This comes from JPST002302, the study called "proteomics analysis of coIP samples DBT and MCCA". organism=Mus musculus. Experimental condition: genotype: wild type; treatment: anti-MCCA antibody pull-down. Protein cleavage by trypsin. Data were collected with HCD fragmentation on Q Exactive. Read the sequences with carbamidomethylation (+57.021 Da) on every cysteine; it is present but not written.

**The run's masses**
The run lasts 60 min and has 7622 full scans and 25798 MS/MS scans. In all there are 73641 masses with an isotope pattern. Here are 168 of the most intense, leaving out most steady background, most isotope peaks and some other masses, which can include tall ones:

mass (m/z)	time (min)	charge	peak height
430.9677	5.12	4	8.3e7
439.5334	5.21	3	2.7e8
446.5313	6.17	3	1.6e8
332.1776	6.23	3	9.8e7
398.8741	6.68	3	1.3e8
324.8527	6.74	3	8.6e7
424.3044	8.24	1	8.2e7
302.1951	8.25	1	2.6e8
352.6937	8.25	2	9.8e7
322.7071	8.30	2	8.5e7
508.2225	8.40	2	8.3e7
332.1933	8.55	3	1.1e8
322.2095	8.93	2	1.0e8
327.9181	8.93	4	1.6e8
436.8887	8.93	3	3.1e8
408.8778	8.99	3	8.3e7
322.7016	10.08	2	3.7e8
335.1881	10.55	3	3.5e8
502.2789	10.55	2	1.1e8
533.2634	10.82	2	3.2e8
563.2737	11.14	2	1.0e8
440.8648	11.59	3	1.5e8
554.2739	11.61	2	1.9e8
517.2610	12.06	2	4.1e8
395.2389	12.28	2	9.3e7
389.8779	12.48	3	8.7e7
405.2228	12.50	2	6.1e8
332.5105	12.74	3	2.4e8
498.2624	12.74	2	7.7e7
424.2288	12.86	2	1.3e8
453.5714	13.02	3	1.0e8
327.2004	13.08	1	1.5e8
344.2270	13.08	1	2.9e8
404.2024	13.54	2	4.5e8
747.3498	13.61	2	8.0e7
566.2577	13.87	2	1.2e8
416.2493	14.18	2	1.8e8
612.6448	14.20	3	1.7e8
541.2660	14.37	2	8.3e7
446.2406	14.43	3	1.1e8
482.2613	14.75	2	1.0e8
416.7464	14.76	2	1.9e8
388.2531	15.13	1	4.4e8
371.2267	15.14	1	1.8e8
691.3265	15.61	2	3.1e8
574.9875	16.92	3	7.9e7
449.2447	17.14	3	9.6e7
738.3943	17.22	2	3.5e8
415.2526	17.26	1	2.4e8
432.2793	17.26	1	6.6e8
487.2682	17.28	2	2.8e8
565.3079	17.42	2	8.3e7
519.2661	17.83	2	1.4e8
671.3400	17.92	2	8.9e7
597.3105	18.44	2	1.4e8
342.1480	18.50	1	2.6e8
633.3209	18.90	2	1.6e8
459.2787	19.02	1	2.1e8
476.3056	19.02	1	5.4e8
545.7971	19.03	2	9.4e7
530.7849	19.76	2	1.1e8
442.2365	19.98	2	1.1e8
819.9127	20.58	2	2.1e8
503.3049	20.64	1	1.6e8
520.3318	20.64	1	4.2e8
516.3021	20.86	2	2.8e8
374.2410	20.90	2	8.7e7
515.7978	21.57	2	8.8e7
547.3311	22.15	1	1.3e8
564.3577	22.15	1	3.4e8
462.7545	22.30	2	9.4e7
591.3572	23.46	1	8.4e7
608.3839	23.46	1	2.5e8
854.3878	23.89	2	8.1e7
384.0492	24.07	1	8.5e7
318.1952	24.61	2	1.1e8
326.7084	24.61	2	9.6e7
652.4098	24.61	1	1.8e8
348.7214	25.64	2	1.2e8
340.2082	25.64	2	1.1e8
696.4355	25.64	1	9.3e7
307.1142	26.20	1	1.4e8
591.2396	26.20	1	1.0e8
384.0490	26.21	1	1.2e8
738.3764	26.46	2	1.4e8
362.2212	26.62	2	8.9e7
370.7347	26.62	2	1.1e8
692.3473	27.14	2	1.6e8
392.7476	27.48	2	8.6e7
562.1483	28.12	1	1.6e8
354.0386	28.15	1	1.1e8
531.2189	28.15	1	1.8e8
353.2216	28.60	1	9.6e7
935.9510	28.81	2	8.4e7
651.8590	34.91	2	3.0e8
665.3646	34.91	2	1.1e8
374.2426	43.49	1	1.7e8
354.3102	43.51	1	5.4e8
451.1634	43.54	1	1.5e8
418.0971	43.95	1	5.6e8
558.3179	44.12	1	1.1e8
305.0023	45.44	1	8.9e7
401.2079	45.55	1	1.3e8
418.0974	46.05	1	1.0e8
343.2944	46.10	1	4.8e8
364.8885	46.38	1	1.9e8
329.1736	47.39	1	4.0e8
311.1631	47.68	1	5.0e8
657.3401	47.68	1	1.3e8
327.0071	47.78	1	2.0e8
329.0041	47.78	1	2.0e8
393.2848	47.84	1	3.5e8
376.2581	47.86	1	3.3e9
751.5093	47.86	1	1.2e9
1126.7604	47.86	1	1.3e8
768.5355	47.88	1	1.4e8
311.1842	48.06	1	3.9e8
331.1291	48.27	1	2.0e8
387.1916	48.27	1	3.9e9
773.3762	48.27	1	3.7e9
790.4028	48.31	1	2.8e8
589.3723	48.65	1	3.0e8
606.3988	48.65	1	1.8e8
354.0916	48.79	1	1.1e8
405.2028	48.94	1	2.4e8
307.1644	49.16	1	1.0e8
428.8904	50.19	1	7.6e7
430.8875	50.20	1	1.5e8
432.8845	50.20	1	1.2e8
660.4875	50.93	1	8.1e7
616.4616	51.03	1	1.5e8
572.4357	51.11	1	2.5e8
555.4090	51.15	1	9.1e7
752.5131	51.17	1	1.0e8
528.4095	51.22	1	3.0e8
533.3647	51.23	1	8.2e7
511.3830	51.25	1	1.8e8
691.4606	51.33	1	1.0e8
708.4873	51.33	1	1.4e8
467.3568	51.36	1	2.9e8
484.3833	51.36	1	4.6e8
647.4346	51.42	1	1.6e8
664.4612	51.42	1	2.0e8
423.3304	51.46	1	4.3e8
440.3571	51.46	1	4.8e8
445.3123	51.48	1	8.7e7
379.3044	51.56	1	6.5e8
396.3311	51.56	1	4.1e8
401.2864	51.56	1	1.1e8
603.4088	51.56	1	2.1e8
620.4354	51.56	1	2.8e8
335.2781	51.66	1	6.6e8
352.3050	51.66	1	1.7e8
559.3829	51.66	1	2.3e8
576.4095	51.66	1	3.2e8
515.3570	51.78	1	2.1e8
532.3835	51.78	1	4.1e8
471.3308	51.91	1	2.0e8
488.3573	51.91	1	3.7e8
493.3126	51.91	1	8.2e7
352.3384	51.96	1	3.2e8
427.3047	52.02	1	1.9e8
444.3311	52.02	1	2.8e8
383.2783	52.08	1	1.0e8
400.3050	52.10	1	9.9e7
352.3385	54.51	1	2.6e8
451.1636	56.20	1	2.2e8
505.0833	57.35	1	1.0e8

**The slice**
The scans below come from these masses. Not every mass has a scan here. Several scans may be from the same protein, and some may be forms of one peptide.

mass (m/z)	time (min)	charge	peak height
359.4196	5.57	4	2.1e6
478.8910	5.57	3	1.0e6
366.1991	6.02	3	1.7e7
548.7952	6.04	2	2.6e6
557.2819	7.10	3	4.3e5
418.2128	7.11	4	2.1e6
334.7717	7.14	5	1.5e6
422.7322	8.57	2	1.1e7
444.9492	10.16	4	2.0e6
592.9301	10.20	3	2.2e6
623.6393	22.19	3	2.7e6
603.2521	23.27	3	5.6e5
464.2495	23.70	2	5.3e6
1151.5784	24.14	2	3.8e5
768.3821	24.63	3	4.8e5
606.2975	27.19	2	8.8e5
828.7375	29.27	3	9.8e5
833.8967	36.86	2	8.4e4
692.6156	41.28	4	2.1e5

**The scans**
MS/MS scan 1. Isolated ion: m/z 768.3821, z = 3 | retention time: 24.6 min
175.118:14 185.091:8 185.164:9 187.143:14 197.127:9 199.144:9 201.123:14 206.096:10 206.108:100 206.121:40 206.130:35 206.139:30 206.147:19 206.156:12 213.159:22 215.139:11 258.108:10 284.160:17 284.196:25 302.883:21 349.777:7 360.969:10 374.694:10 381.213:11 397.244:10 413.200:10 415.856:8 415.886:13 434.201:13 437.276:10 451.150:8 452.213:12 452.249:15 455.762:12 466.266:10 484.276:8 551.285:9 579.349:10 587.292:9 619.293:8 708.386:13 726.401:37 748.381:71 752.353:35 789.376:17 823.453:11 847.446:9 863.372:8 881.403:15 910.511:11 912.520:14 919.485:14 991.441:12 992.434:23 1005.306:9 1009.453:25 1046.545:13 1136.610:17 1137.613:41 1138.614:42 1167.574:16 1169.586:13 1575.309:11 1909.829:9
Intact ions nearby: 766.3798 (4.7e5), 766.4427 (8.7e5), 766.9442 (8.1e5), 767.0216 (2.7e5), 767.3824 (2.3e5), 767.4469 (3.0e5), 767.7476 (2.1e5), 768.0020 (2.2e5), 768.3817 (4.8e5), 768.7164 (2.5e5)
Best candidate: SPVISIEPPSSTVQQ(+0.98)GQDASFK (98%)
Fragment matches: b7 726.401; y7 752.353; y9 1009.453; y9-NH3 992.434; b3 284.160; y15 2+ 789.376; y4 452.249; y8 881.403; b7-H2O 708.386; y9-H2O 991.441; b8 823.453; y3 381.213; b4 397.244; b5-H2O 466.266; b6-H2O 579.349; b5 484.276; b2 185.091

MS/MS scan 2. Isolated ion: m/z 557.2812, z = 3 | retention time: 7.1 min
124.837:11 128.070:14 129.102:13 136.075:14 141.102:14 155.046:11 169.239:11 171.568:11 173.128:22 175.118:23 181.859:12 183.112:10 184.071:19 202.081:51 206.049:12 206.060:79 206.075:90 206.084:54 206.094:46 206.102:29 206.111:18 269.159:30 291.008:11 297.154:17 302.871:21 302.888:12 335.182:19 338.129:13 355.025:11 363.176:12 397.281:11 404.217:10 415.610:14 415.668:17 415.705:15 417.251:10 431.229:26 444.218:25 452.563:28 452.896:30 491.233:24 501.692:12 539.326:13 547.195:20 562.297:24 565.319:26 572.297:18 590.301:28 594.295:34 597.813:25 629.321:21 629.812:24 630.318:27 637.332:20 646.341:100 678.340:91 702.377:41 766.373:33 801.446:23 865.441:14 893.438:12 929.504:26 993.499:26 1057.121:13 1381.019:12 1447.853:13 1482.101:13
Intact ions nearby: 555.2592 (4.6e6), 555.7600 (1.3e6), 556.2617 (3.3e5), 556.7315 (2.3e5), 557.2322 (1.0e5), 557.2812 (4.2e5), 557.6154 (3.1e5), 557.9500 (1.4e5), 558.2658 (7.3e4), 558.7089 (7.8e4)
Best candidate: GGSLPAGHQVHGHM(+15.99)LR (99%)
Fragment matches: y12-CH4SO 2+ 646.341; y12 2+ 678.340; b3 202.081; y6-CH4SO 702.377; y10 2+ 594.295; y6 766.373; PAGHQV internal 590.301; y11 2+ isotope 630.318; y5-CH4SO 565.319; y8-CH4SO 929.504; y8 993.499; b10-NH3 2+ 444.218; y11-CH4SO 2+ 597.813; PAGHQ internal 491.233; y10-CH4SO 2+ 562.297; y11 2+ 629.812; y1 175.118; y7-CH4SO 801.446; y5 629.321; b3-H2O 184.071; y4 572.297; b4-H2O 297.154; y7 865.441; PAGH internal 363.176

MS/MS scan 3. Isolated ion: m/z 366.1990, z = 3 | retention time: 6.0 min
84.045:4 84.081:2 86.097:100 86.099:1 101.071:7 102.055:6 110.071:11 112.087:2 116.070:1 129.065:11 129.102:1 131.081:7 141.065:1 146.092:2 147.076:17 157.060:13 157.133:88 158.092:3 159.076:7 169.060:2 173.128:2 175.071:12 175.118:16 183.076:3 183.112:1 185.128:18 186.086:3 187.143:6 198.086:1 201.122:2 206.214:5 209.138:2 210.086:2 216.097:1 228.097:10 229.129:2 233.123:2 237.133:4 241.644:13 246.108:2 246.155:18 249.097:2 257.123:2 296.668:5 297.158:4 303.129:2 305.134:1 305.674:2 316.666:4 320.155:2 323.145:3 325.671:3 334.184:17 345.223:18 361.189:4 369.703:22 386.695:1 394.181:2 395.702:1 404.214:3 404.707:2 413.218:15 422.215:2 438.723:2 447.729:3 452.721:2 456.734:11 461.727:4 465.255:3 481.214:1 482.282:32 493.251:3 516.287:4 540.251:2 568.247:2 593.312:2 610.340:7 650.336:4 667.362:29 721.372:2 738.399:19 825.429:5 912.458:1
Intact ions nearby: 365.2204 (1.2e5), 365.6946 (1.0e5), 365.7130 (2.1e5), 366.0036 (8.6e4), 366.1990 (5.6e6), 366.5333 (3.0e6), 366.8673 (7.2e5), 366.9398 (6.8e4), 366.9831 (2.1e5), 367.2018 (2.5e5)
Best candidate: ALSSAGQHVAR (99%)
Fragment matches: immonium L/I 86.097; a2 157.133; y4 482.282; y6 667.362; y7 2+ 369.703; y7 738.399; b2 185.128; y3 345.223; y2 246.155; SS-CO internal 147.076; y6 2+ 334.184; y1 175.118; y8 2+ 413.218; SS-H2O internal 157.060; y4 2+ 241.644; SS internal 175.071; y9 2+ 456.734; AG internal 129.065; immonium H 110.071; SSA-H2O internal 228.097; y5 610.340; immonium Q 101.071; SA-CO internal 131.081; SA internal 159.076; y8 825.429; immonium Q-NH3 84.045; y6-NH3 650.336; HV internal 237.133; y5-NH3 2+ 297.158; y7-NH3 2+ 361.189; GQ internal 186.086; GQH internal 323.145; y8-H2O 2+ 404.214; y6-NH3 2+ 325.671; y4-NH3 465.255; y9-H2O 2+ 447.729; y1-NH3 158.092; LS-CO internal 173.128; y7-NH3 721.372; SSAG internal 303.129; LS internal 201.122; SSA internal 246.108; y2-NH3 229.129; y5-NH3 593.312; HV-CO internal 209.138; GQHV internal 422.215; AGQ internal 257.123; AGQH internal 394.181; y8-NH3 2+ 404.707; y5 2+ 305.674; immonium R-NH3 112.087; y9 912.458; SAG internal 216.097; SAG-H2O internal 198.086; SA-H2O internal 141.065; LS-H2O internal 183.112

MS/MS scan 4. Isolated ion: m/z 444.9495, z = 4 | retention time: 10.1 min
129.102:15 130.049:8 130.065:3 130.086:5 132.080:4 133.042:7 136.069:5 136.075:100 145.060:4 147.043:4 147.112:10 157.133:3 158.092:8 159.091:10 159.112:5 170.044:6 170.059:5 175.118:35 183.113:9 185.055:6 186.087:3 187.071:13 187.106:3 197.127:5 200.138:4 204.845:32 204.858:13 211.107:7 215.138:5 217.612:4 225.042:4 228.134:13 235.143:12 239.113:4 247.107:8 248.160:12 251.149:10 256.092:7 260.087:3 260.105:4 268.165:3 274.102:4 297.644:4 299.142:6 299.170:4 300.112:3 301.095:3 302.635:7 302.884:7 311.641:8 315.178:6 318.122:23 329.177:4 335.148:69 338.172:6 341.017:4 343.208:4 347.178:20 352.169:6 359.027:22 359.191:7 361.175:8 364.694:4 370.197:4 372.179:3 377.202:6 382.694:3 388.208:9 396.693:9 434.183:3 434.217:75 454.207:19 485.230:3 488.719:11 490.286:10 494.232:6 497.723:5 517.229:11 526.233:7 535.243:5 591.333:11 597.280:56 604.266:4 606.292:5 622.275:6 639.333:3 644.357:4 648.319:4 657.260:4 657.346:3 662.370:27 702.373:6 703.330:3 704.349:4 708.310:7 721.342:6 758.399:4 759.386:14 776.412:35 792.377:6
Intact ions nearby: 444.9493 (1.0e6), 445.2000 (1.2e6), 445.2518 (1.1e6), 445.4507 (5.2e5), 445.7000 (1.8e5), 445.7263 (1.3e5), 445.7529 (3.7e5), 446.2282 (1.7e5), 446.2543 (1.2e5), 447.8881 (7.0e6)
Best candidate: LHHM(+15.99)SVADSGEYVCR (99%)
Fragment matches: immonium Y 136.075; y3 434.217; y2 335.148; y4 597.280; y1 175.118; y2-NH3 318.122; b8 2+ 454.207; AD internal 187.071; b4-H2O 517.229; b9-H2O 2+ 488.719; b2 251.149; b3 388.208; b7 2+ 396.693; b6 2+ 361.175; y1-NH3 158.092; b5 2+ 311.641; immonium C(cam) 133.042; ADS-H2O internal 256.092; b10 2+ 526.233; y5-H2O 708.310; b5-H2O 2+ 302.635; b5 622.275; y4 2+ 299.142; b6-H2O 2+ 352.169; b6 721.342; b7 792.377; b4 535.243; b9 2+ 497.723; SV-CO internal 159.112; b5-H2O 604.266; SG internal 145.060; y3 2+ 217.612; VC internal 260.105; ADS internal 274.102; b3-H2O 370.197; DSG internal 260.087; SV internal 187.106; b6-H2O 703.330; b6-CH4SO 657.346
Likely also present: INATLETK (2+), giving y1 147.112; b2 228.134; y2 248.160; b3 299.170; y3 377.202; y4 490.286; y5 591.333; y6 662.370; y7 776.412

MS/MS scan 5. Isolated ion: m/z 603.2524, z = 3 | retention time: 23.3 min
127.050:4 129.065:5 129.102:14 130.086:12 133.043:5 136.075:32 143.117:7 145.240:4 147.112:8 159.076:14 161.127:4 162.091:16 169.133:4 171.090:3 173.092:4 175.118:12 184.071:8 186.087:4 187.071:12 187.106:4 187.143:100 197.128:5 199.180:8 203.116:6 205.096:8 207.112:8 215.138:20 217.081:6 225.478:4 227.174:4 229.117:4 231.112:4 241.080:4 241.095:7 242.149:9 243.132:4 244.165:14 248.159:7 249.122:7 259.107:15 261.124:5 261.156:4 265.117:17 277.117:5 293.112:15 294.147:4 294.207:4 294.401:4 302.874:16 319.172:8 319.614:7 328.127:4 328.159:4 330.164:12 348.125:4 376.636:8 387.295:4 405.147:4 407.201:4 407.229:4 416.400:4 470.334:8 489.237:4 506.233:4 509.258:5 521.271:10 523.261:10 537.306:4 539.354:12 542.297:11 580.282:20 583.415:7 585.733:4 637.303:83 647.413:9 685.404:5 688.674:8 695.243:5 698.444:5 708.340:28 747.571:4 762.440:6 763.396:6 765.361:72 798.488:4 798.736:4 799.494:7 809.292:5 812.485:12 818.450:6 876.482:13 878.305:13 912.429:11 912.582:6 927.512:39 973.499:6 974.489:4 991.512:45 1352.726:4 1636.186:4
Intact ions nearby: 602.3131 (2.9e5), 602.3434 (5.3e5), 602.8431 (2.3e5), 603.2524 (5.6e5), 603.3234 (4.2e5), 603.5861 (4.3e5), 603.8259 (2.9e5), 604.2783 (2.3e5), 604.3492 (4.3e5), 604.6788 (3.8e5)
Best candidate: (+42.01)-FSSCGGGGGSFGAGGGFGSR (80%)
Fragment matches: y7 637.303; y9 765.361; y8 708.340; y6 580.282; a1 162.091; b2-H2O 259.107; b10-H2O 878.305; y1 175.118; y10 912.429; y5 523.261; y3 319.172; a2 249.122; b9 809.292; immonium C(cam) 133.043; b2 277.117; b7 695.243; GAG internal 186.087; y5-NH3 506.233

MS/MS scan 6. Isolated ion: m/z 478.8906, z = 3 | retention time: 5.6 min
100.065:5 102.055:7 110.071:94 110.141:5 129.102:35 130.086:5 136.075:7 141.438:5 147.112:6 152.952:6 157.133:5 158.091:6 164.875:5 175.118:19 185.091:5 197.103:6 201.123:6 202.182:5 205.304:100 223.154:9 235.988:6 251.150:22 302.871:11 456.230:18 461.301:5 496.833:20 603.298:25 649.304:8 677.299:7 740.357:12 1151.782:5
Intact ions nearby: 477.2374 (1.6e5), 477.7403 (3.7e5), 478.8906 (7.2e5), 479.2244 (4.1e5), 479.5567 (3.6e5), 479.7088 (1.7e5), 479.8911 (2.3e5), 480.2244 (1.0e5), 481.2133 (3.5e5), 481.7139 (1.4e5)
Best candidate: HLENNSHFGSHR (99%)
Fragment matches: immonium H 110.071; y5 603.298; b2 251.150; y1 175.118; y4 456.230; y6 740.357; a2 223.154; y11 2+ 649.304; immonium E 102.055; b6-H2O 677.299; y1-NH3 158.091

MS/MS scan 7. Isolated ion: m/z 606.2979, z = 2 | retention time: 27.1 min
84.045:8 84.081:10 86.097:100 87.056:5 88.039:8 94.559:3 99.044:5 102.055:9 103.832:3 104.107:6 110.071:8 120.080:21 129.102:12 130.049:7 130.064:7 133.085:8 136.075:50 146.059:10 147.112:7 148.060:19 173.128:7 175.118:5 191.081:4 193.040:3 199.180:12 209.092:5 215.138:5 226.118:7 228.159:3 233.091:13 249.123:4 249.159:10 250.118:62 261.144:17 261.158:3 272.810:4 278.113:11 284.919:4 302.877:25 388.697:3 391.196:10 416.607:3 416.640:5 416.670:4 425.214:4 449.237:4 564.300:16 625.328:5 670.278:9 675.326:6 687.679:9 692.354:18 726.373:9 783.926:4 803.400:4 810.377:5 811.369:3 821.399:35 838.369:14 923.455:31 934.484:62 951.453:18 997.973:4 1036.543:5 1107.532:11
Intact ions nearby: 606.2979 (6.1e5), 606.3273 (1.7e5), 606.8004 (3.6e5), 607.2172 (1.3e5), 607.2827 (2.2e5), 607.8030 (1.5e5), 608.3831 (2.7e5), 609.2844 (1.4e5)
Best candidate: NYLEQPAILE with a sodium ion in place of a proton (+21.982 Da); the site is not settled (90%)
Fragment matches: immonium L/I 86.097; a2 250.118; y8 934.484; immonium Y 136.075; y7 821.399; a8 923.455; y1 148.060; b8 951.453; y2 261.144; b7 838.369; b2 278.113; b3 391.196; immonium E 102.055; b5 670.278; immonium E-H2O 84.045; QP internal 226.118; y1-H2O 130.049; a1 87.056; a7 810.377

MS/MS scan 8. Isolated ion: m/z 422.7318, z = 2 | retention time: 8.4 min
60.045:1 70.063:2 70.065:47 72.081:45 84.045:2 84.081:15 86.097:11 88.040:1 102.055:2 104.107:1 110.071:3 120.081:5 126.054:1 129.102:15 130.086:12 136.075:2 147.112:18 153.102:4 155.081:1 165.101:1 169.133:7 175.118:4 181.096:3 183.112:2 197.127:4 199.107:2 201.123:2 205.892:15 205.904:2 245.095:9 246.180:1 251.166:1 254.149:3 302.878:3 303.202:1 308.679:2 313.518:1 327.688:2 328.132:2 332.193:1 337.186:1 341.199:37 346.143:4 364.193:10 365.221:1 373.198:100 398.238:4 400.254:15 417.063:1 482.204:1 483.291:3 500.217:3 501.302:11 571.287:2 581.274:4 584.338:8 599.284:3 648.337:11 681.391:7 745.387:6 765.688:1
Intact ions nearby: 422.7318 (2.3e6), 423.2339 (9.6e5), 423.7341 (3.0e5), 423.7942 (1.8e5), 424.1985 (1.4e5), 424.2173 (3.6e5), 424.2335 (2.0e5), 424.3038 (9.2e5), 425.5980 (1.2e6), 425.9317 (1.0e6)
Best candidate: VPM(+15.99)TPGVK (99%)
Fragment matches: y7 2+ 373.198; immonium P 70.065; immonium V 72.081; y7-CH4SO 2+ 341.199; y1 147.112; y4 400.254; immonium K-NH3 84.081; y1-H2O 129.102; y1-NH3 130.086; y6 648.337; y5 501.302; y7-H2O 2+ 364.193; PM(+15.99) internal 245.095; y6-CH4SO 584.338; y7-CH4SO 681.391; a2 169.133; y7 745.387; PM(+15.99)T internal 346.143; b2 197.127; b6-H2O 581.274; PM(+15.99)TPG internal 500.217; TP-H2O internal 181.096; PGV internal 254.149; b6 599.284; y5-H2O 483.291; TP internal 199.107; a6 571.287; PM(+15.99)T-H2O internal 328.132; y3 303.202; PG internal 155.081; y2 246.180

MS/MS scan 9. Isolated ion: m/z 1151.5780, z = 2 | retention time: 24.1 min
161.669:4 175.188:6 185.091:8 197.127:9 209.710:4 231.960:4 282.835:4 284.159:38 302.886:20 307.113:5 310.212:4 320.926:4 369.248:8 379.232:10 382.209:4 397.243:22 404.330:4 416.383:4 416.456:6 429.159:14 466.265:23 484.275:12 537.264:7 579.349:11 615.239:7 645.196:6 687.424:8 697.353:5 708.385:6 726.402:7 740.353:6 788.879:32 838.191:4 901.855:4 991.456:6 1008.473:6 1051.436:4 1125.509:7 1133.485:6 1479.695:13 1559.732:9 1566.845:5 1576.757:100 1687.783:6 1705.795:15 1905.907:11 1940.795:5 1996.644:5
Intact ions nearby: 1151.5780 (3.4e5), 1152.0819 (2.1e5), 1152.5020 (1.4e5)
Against scan 1, this peptide measures about 0.98 Da lighter. The peaks in common include that scan's b2, b3, b4, b5 and b7. Moved by the same mass, divided by the ion's charge: that scan's y9 to 1008.473, y15 2+ to 788.879.
Best candidate: SPVISIEPPSSTVQQGQDASFK (90%)
Fragment matches: y15 1576.757; b3 284.159; y15 2+ 788.879; b5-H2O 466.265; b4 397.243; y16 1705.795; y14 1479.695; b5 484.275; b6-H2O 579.349; y18 1905.907; b4-H2O 379.232; y15-NH3 1559.732; PV internal 197.127; a4 369.248; b2 185.091; b7 726.402; y16-H2O 1687.783; b7-H2O 708.385; y14 2+ 740.353; y9 1008.473; PVI internal 310.212

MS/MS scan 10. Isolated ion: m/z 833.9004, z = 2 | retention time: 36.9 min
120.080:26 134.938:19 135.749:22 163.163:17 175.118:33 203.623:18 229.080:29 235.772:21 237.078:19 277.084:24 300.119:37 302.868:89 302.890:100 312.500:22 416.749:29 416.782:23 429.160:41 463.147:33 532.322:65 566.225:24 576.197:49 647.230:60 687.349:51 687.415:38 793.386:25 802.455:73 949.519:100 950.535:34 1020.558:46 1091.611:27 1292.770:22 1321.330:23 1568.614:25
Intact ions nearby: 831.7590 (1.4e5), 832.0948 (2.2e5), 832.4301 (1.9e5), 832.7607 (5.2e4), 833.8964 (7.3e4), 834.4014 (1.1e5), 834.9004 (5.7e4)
Best candidate: (+42.01)-ADAEM(+15.99)AAFGAAAPFLR (99%)
Fragment matches: y9 949.519; y8 802.455; y4 532.322; b6 647.230; b5 576.197; y10 1020.558; b4 429.160; b3 300.119; DAEM(+15.99) internal 463.147; y1 175.118; b2 229.080; immonium F 120.080; EM(+15.99) internal 277.084

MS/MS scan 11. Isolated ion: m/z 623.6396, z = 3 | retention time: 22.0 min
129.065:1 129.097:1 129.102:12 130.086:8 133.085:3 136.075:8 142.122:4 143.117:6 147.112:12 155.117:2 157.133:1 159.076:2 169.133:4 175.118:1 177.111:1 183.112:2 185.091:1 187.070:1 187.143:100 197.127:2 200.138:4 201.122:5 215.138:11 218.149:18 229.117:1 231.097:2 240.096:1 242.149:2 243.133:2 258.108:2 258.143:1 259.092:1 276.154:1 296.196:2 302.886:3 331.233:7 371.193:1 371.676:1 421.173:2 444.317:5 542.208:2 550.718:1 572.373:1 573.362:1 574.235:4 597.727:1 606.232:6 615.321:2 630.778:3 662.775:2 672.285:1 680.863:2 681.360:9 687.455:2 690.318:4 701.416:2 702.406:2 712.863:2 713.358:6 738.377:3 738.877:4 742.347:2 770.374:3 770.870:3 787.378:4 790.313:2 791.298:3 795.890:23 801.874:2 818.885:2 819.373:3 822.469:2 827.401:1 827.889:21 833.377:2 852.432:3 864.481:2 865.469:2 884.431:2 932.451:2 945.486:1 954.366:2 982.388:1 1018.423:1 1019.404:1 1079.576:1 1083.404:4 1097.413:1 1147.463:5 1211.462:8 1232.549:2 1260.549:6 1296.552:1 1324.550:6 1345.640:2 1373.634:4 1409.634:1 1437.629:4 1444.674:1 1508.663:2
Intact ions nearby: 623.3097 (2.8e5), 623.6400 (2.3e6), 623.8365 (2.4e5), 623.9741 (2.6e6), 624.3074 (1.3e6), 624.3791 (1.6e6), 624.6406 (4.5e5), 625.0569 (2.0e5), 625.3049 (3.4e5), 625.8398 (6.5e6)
Best candidate: TLNDM(+15.99)RQEYEQ(+0.98)LIAK (65%); alternatively TLNDM(+15.99)RQ(+0.98)EYEQLIAK (20%); alternatively TLN(+0.98)DM(+15.99)RQEYEQLIAK (10%)
The doubt is over which residue is modified.
Fragment matches, taking the likeliest candidate: a2 187.143; y13-CH4SO 2+ 795.890; y13 2+ 827.889; y2 218.149; y1-H2O 129.102; y1 147.112; b2 215.138; y11-CH4SO 2+ 681.360; immonium Y 136.075; y1-NH3 130.086; y3 331.233; y11 2+ 713.358; y2-NH3 201.122; y4 444.317; y2-H2O 200.138; y12 2+ 770.870; y13-NH3 2+ 819.373; y14-CH4SO 2+ 852.432; b2-H2O 197.127; QE internal 258.108; y14 2+ 884.431; b10-CH4SO 1232.549; y7 865.469; EQ(+0.98)-CO internal 231.097; y13-H2O 2+ 818.885; y6 702.406; QEY internal 421.173; Q(+0.98)L internal 243.133; b10 1296.552; y5 573.362; QE-H2O internal 240.096; EQ(+0.98) internal 259.092

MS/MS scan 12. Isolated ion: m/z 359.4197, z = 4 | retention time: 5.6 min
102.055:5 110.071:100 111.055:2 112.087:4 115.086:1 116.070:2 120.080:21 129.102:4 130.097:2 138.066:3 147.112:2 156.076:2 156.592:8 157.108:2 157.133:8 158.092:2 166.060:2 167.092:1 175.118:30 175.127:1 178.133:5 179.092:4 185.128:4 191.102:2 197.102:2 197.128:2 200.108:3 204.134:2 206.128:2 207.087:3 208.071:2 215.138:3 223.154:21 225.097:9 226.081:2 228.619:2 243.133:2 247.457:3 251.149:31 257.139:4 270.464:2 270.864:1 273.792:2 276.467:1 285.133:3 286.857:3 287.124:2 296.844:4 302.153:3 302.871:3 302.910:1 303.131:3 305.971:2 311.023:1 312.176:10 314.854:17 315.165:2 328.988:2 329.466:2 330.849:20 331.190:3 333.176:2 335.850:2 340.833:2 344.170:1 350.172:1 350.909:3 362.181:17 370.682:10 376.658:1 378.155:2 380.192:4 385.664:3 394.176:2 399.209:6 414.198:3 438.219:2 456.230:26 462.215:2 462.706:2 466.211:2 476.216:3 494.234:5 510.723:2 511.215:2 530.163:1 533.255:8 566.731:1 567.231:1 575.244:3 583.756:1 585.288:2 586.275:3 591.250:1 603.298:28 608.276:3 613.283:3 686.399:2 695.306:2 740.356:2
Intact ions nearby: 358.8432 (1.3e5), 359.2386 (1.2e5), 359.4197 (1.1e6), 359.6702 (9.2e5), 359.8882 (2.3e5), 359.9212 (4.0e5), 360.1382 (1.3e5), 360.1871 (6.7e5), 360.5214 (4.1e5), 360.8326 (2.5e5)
Same neutral mass as scan 6, in a different charge state and at about the same time. Recurring here: scan 6's b2, y1, y4, y5 and y6.
Best candidate: HLENNSHFGSHR (99%)
Fragment matches: immonium H 110.071; b2 251.149; y1 175.118; y5 603.298; y4 456.230; immonium F 120.080; a2 223.154; b3-H2O 362.181; y2 312.176; y6 2+ 370.682; SH internal 225.097; y2 2+ 156.592; y3 399.209; b4 494.234; immonium E 102.055; immonium R-NH3 112.087; b3 380.192; HF-CO internal 257.139; y6 3+ 247.457; y5 2+ 302.153; HF internal 285.133; SH-H2O internal 207.087; LE-CO internal 215.138; y7 2+ 414.198; y3 2+ 200.108; b5 608.276; y5-NH3 586.275; y1-NH3 158.092; y8-NH3 2+ 462.706; LE internal 243.133; SH-CO internal 197.102; y8-H2O 2+ 462.215; y6 740.356; y4-H2O 438.219; y4 2+ 228.619; y3-H2O 2+ 191.102; b6 695.306; y1-H2O 157.108; y5-H2O 585.288; y7 3+ 276.467; b5-NH3 591.250; y10-H2O 2+ 583.756

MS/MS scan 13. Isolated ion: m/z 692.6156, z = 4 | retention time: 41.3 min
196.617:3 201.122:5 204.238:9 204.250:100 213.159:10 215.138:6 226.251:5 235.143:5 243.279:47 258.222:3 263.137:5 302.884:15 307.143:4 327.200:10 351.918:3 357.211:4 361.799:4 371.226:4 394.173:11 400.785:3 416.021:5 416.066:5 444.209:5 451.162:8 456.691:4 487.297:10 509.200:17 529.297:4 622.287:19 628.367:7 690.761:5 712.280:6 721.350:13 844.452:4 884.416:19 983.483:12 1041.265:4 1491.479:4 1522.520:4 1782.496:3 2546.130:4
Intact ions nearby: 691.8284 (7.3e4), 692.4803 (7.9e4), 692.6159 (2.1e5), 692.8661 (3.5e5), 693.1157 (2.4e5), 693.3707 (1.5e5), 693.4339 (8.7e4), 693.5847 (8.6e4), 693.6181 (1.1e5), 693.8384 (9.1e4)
Best candidate: VILSTNIAETSITINDVVYVIDSCK (90%)
Fragment matches: y5 622.287; y7 884.416; y4 509.200; y6 721.350; y8 983.483; y3 394.173; b2 213.159; b6 628.367; TIND internal 444.209; y2 307.143

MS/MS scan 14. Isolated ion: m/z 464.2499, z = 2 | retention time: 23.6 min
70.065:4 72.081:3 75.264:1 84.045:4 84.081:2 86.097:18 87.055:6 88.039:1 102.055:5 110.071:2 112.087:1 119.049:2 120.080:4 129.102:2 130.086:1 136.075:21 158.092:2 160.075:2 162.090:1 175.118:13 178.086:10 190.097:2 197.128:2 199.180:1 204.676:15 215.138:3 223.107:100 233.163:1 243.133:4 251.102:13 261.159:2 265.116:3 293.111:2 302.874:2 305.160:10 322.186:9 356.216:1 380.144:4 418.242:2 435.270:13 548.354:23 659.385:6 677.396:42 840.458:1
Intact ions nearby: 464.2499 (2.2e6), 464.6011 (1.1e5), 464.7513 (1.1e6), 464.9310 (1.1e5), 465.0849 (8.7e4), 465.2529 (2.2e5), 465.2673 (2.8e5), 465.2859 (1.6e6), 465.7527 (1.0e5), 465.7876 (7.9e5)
Best candidate: SYEIIFR (99%)
Fragment matches: a2 223.107; y5 677.396; y4 548.354; immonium Y 136.075; immonium L/I 86.097; b2 251.102; y1 175.118; y3 435.270; y2-NH3 305.160; y2 322.186; y5-H2O 659.385; immonium E 102.055; immonium F 120.080; b3 380.144; immonium E-H2O 84.045; EI internal 243.133; EI-CO internal 215.138; YE-CO internal 265.116; YE internal 293.111; y1-NH3 158.092; y3-NH3 418.242; IF internal 261.159; IF-CO internal 233.163; immonium R-NH3 112.087; EII internal 356.216; y6 840.458

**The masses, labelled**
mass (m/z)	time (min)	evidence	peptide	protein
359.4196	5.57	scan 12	HLENNSHFGSHR	Dhx9
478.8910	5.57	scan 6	HLENNSHFGSHR	Dhx9
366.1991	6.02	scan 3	ALSSAGQHVAR	Hspg2
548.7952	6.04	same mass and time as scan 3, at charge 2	ALSSAGQHVAR	Hspg2
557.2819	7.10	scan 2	GGSLPAGHQVHGHM(+15.99)LR	Hspg2
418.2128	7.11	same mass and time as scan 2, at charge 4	GGSLPAGHQVHGHM(+15.99)LR	Hspg2
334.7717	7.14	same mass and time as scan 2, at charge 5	GGSLPAGHQVHGHM(+15.99)LR	Hspg2
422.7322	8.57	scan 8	VPM(+15.99)TPGVK	Atp2a2
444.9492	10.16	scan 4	LHHM(+15.99)SVADSGEYVCR	Hspg2
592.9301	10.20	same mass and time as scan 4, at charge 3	LHHM(+15.99)SVADSGEYVCR	Hspg2
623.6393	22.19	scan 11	TLNDM(+15.99)RQEYEQ(+0.98)LIAK (site uncertain)	KRT9 of Homo sapiens (or a close relative), a contaminant
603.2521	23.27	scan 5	(+42.01)-FSSCGGGGGSFGAGGGFGSR (uncertain)	KRT1 of Homo sapiens (or a close relative), a contaminant, if the peptide is right
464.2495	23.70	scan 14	SYEIIFR	Hspg2
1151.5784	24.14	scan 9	SPVISIEPPSSTVQQGQDASFK	Hspg2
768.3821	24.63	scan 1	SPVISIEPPSSTVQQ(+0.98)GQDASFK	Hspg2
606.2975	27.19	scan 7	NYLEQPAILE with a sodium ion in place of a proton (+21.982 Da) (unlocalised)	a variant or close relative of Atp2a2
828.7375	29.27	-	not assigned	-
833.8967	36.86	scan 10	(+42.01)-ADAEM(+15.99)AAFGAAAPFLR	Myh7
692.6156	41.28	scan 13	VILSTNIAETSITINDVVYVIDSCK	Dhx9

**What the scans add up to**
- Scans 1, 2, 3, 4, 9 and 14: 5 peptides of Basement membrane-specific heparan sulfate proteoglycan core protein (Hspg2, Q05793). These scans cover residues 1458-1464, 1934-1944, 2008-2022, 2186-2201 and 2343-2364 of its 3707 residues.
- Scans 6, 12 and 13: 2 peptides of ATP-dependent RNA helicase A (Dhx9, O70133). These scans cover residues 671-682 and 711-735 of its 1380 residues.
- Scans 7 and 8: 2 peptides of Sarcoplasmic/endoplasmic reticulum calcium ATPase 2 (Atp2a2, O55143) or of its close relatives.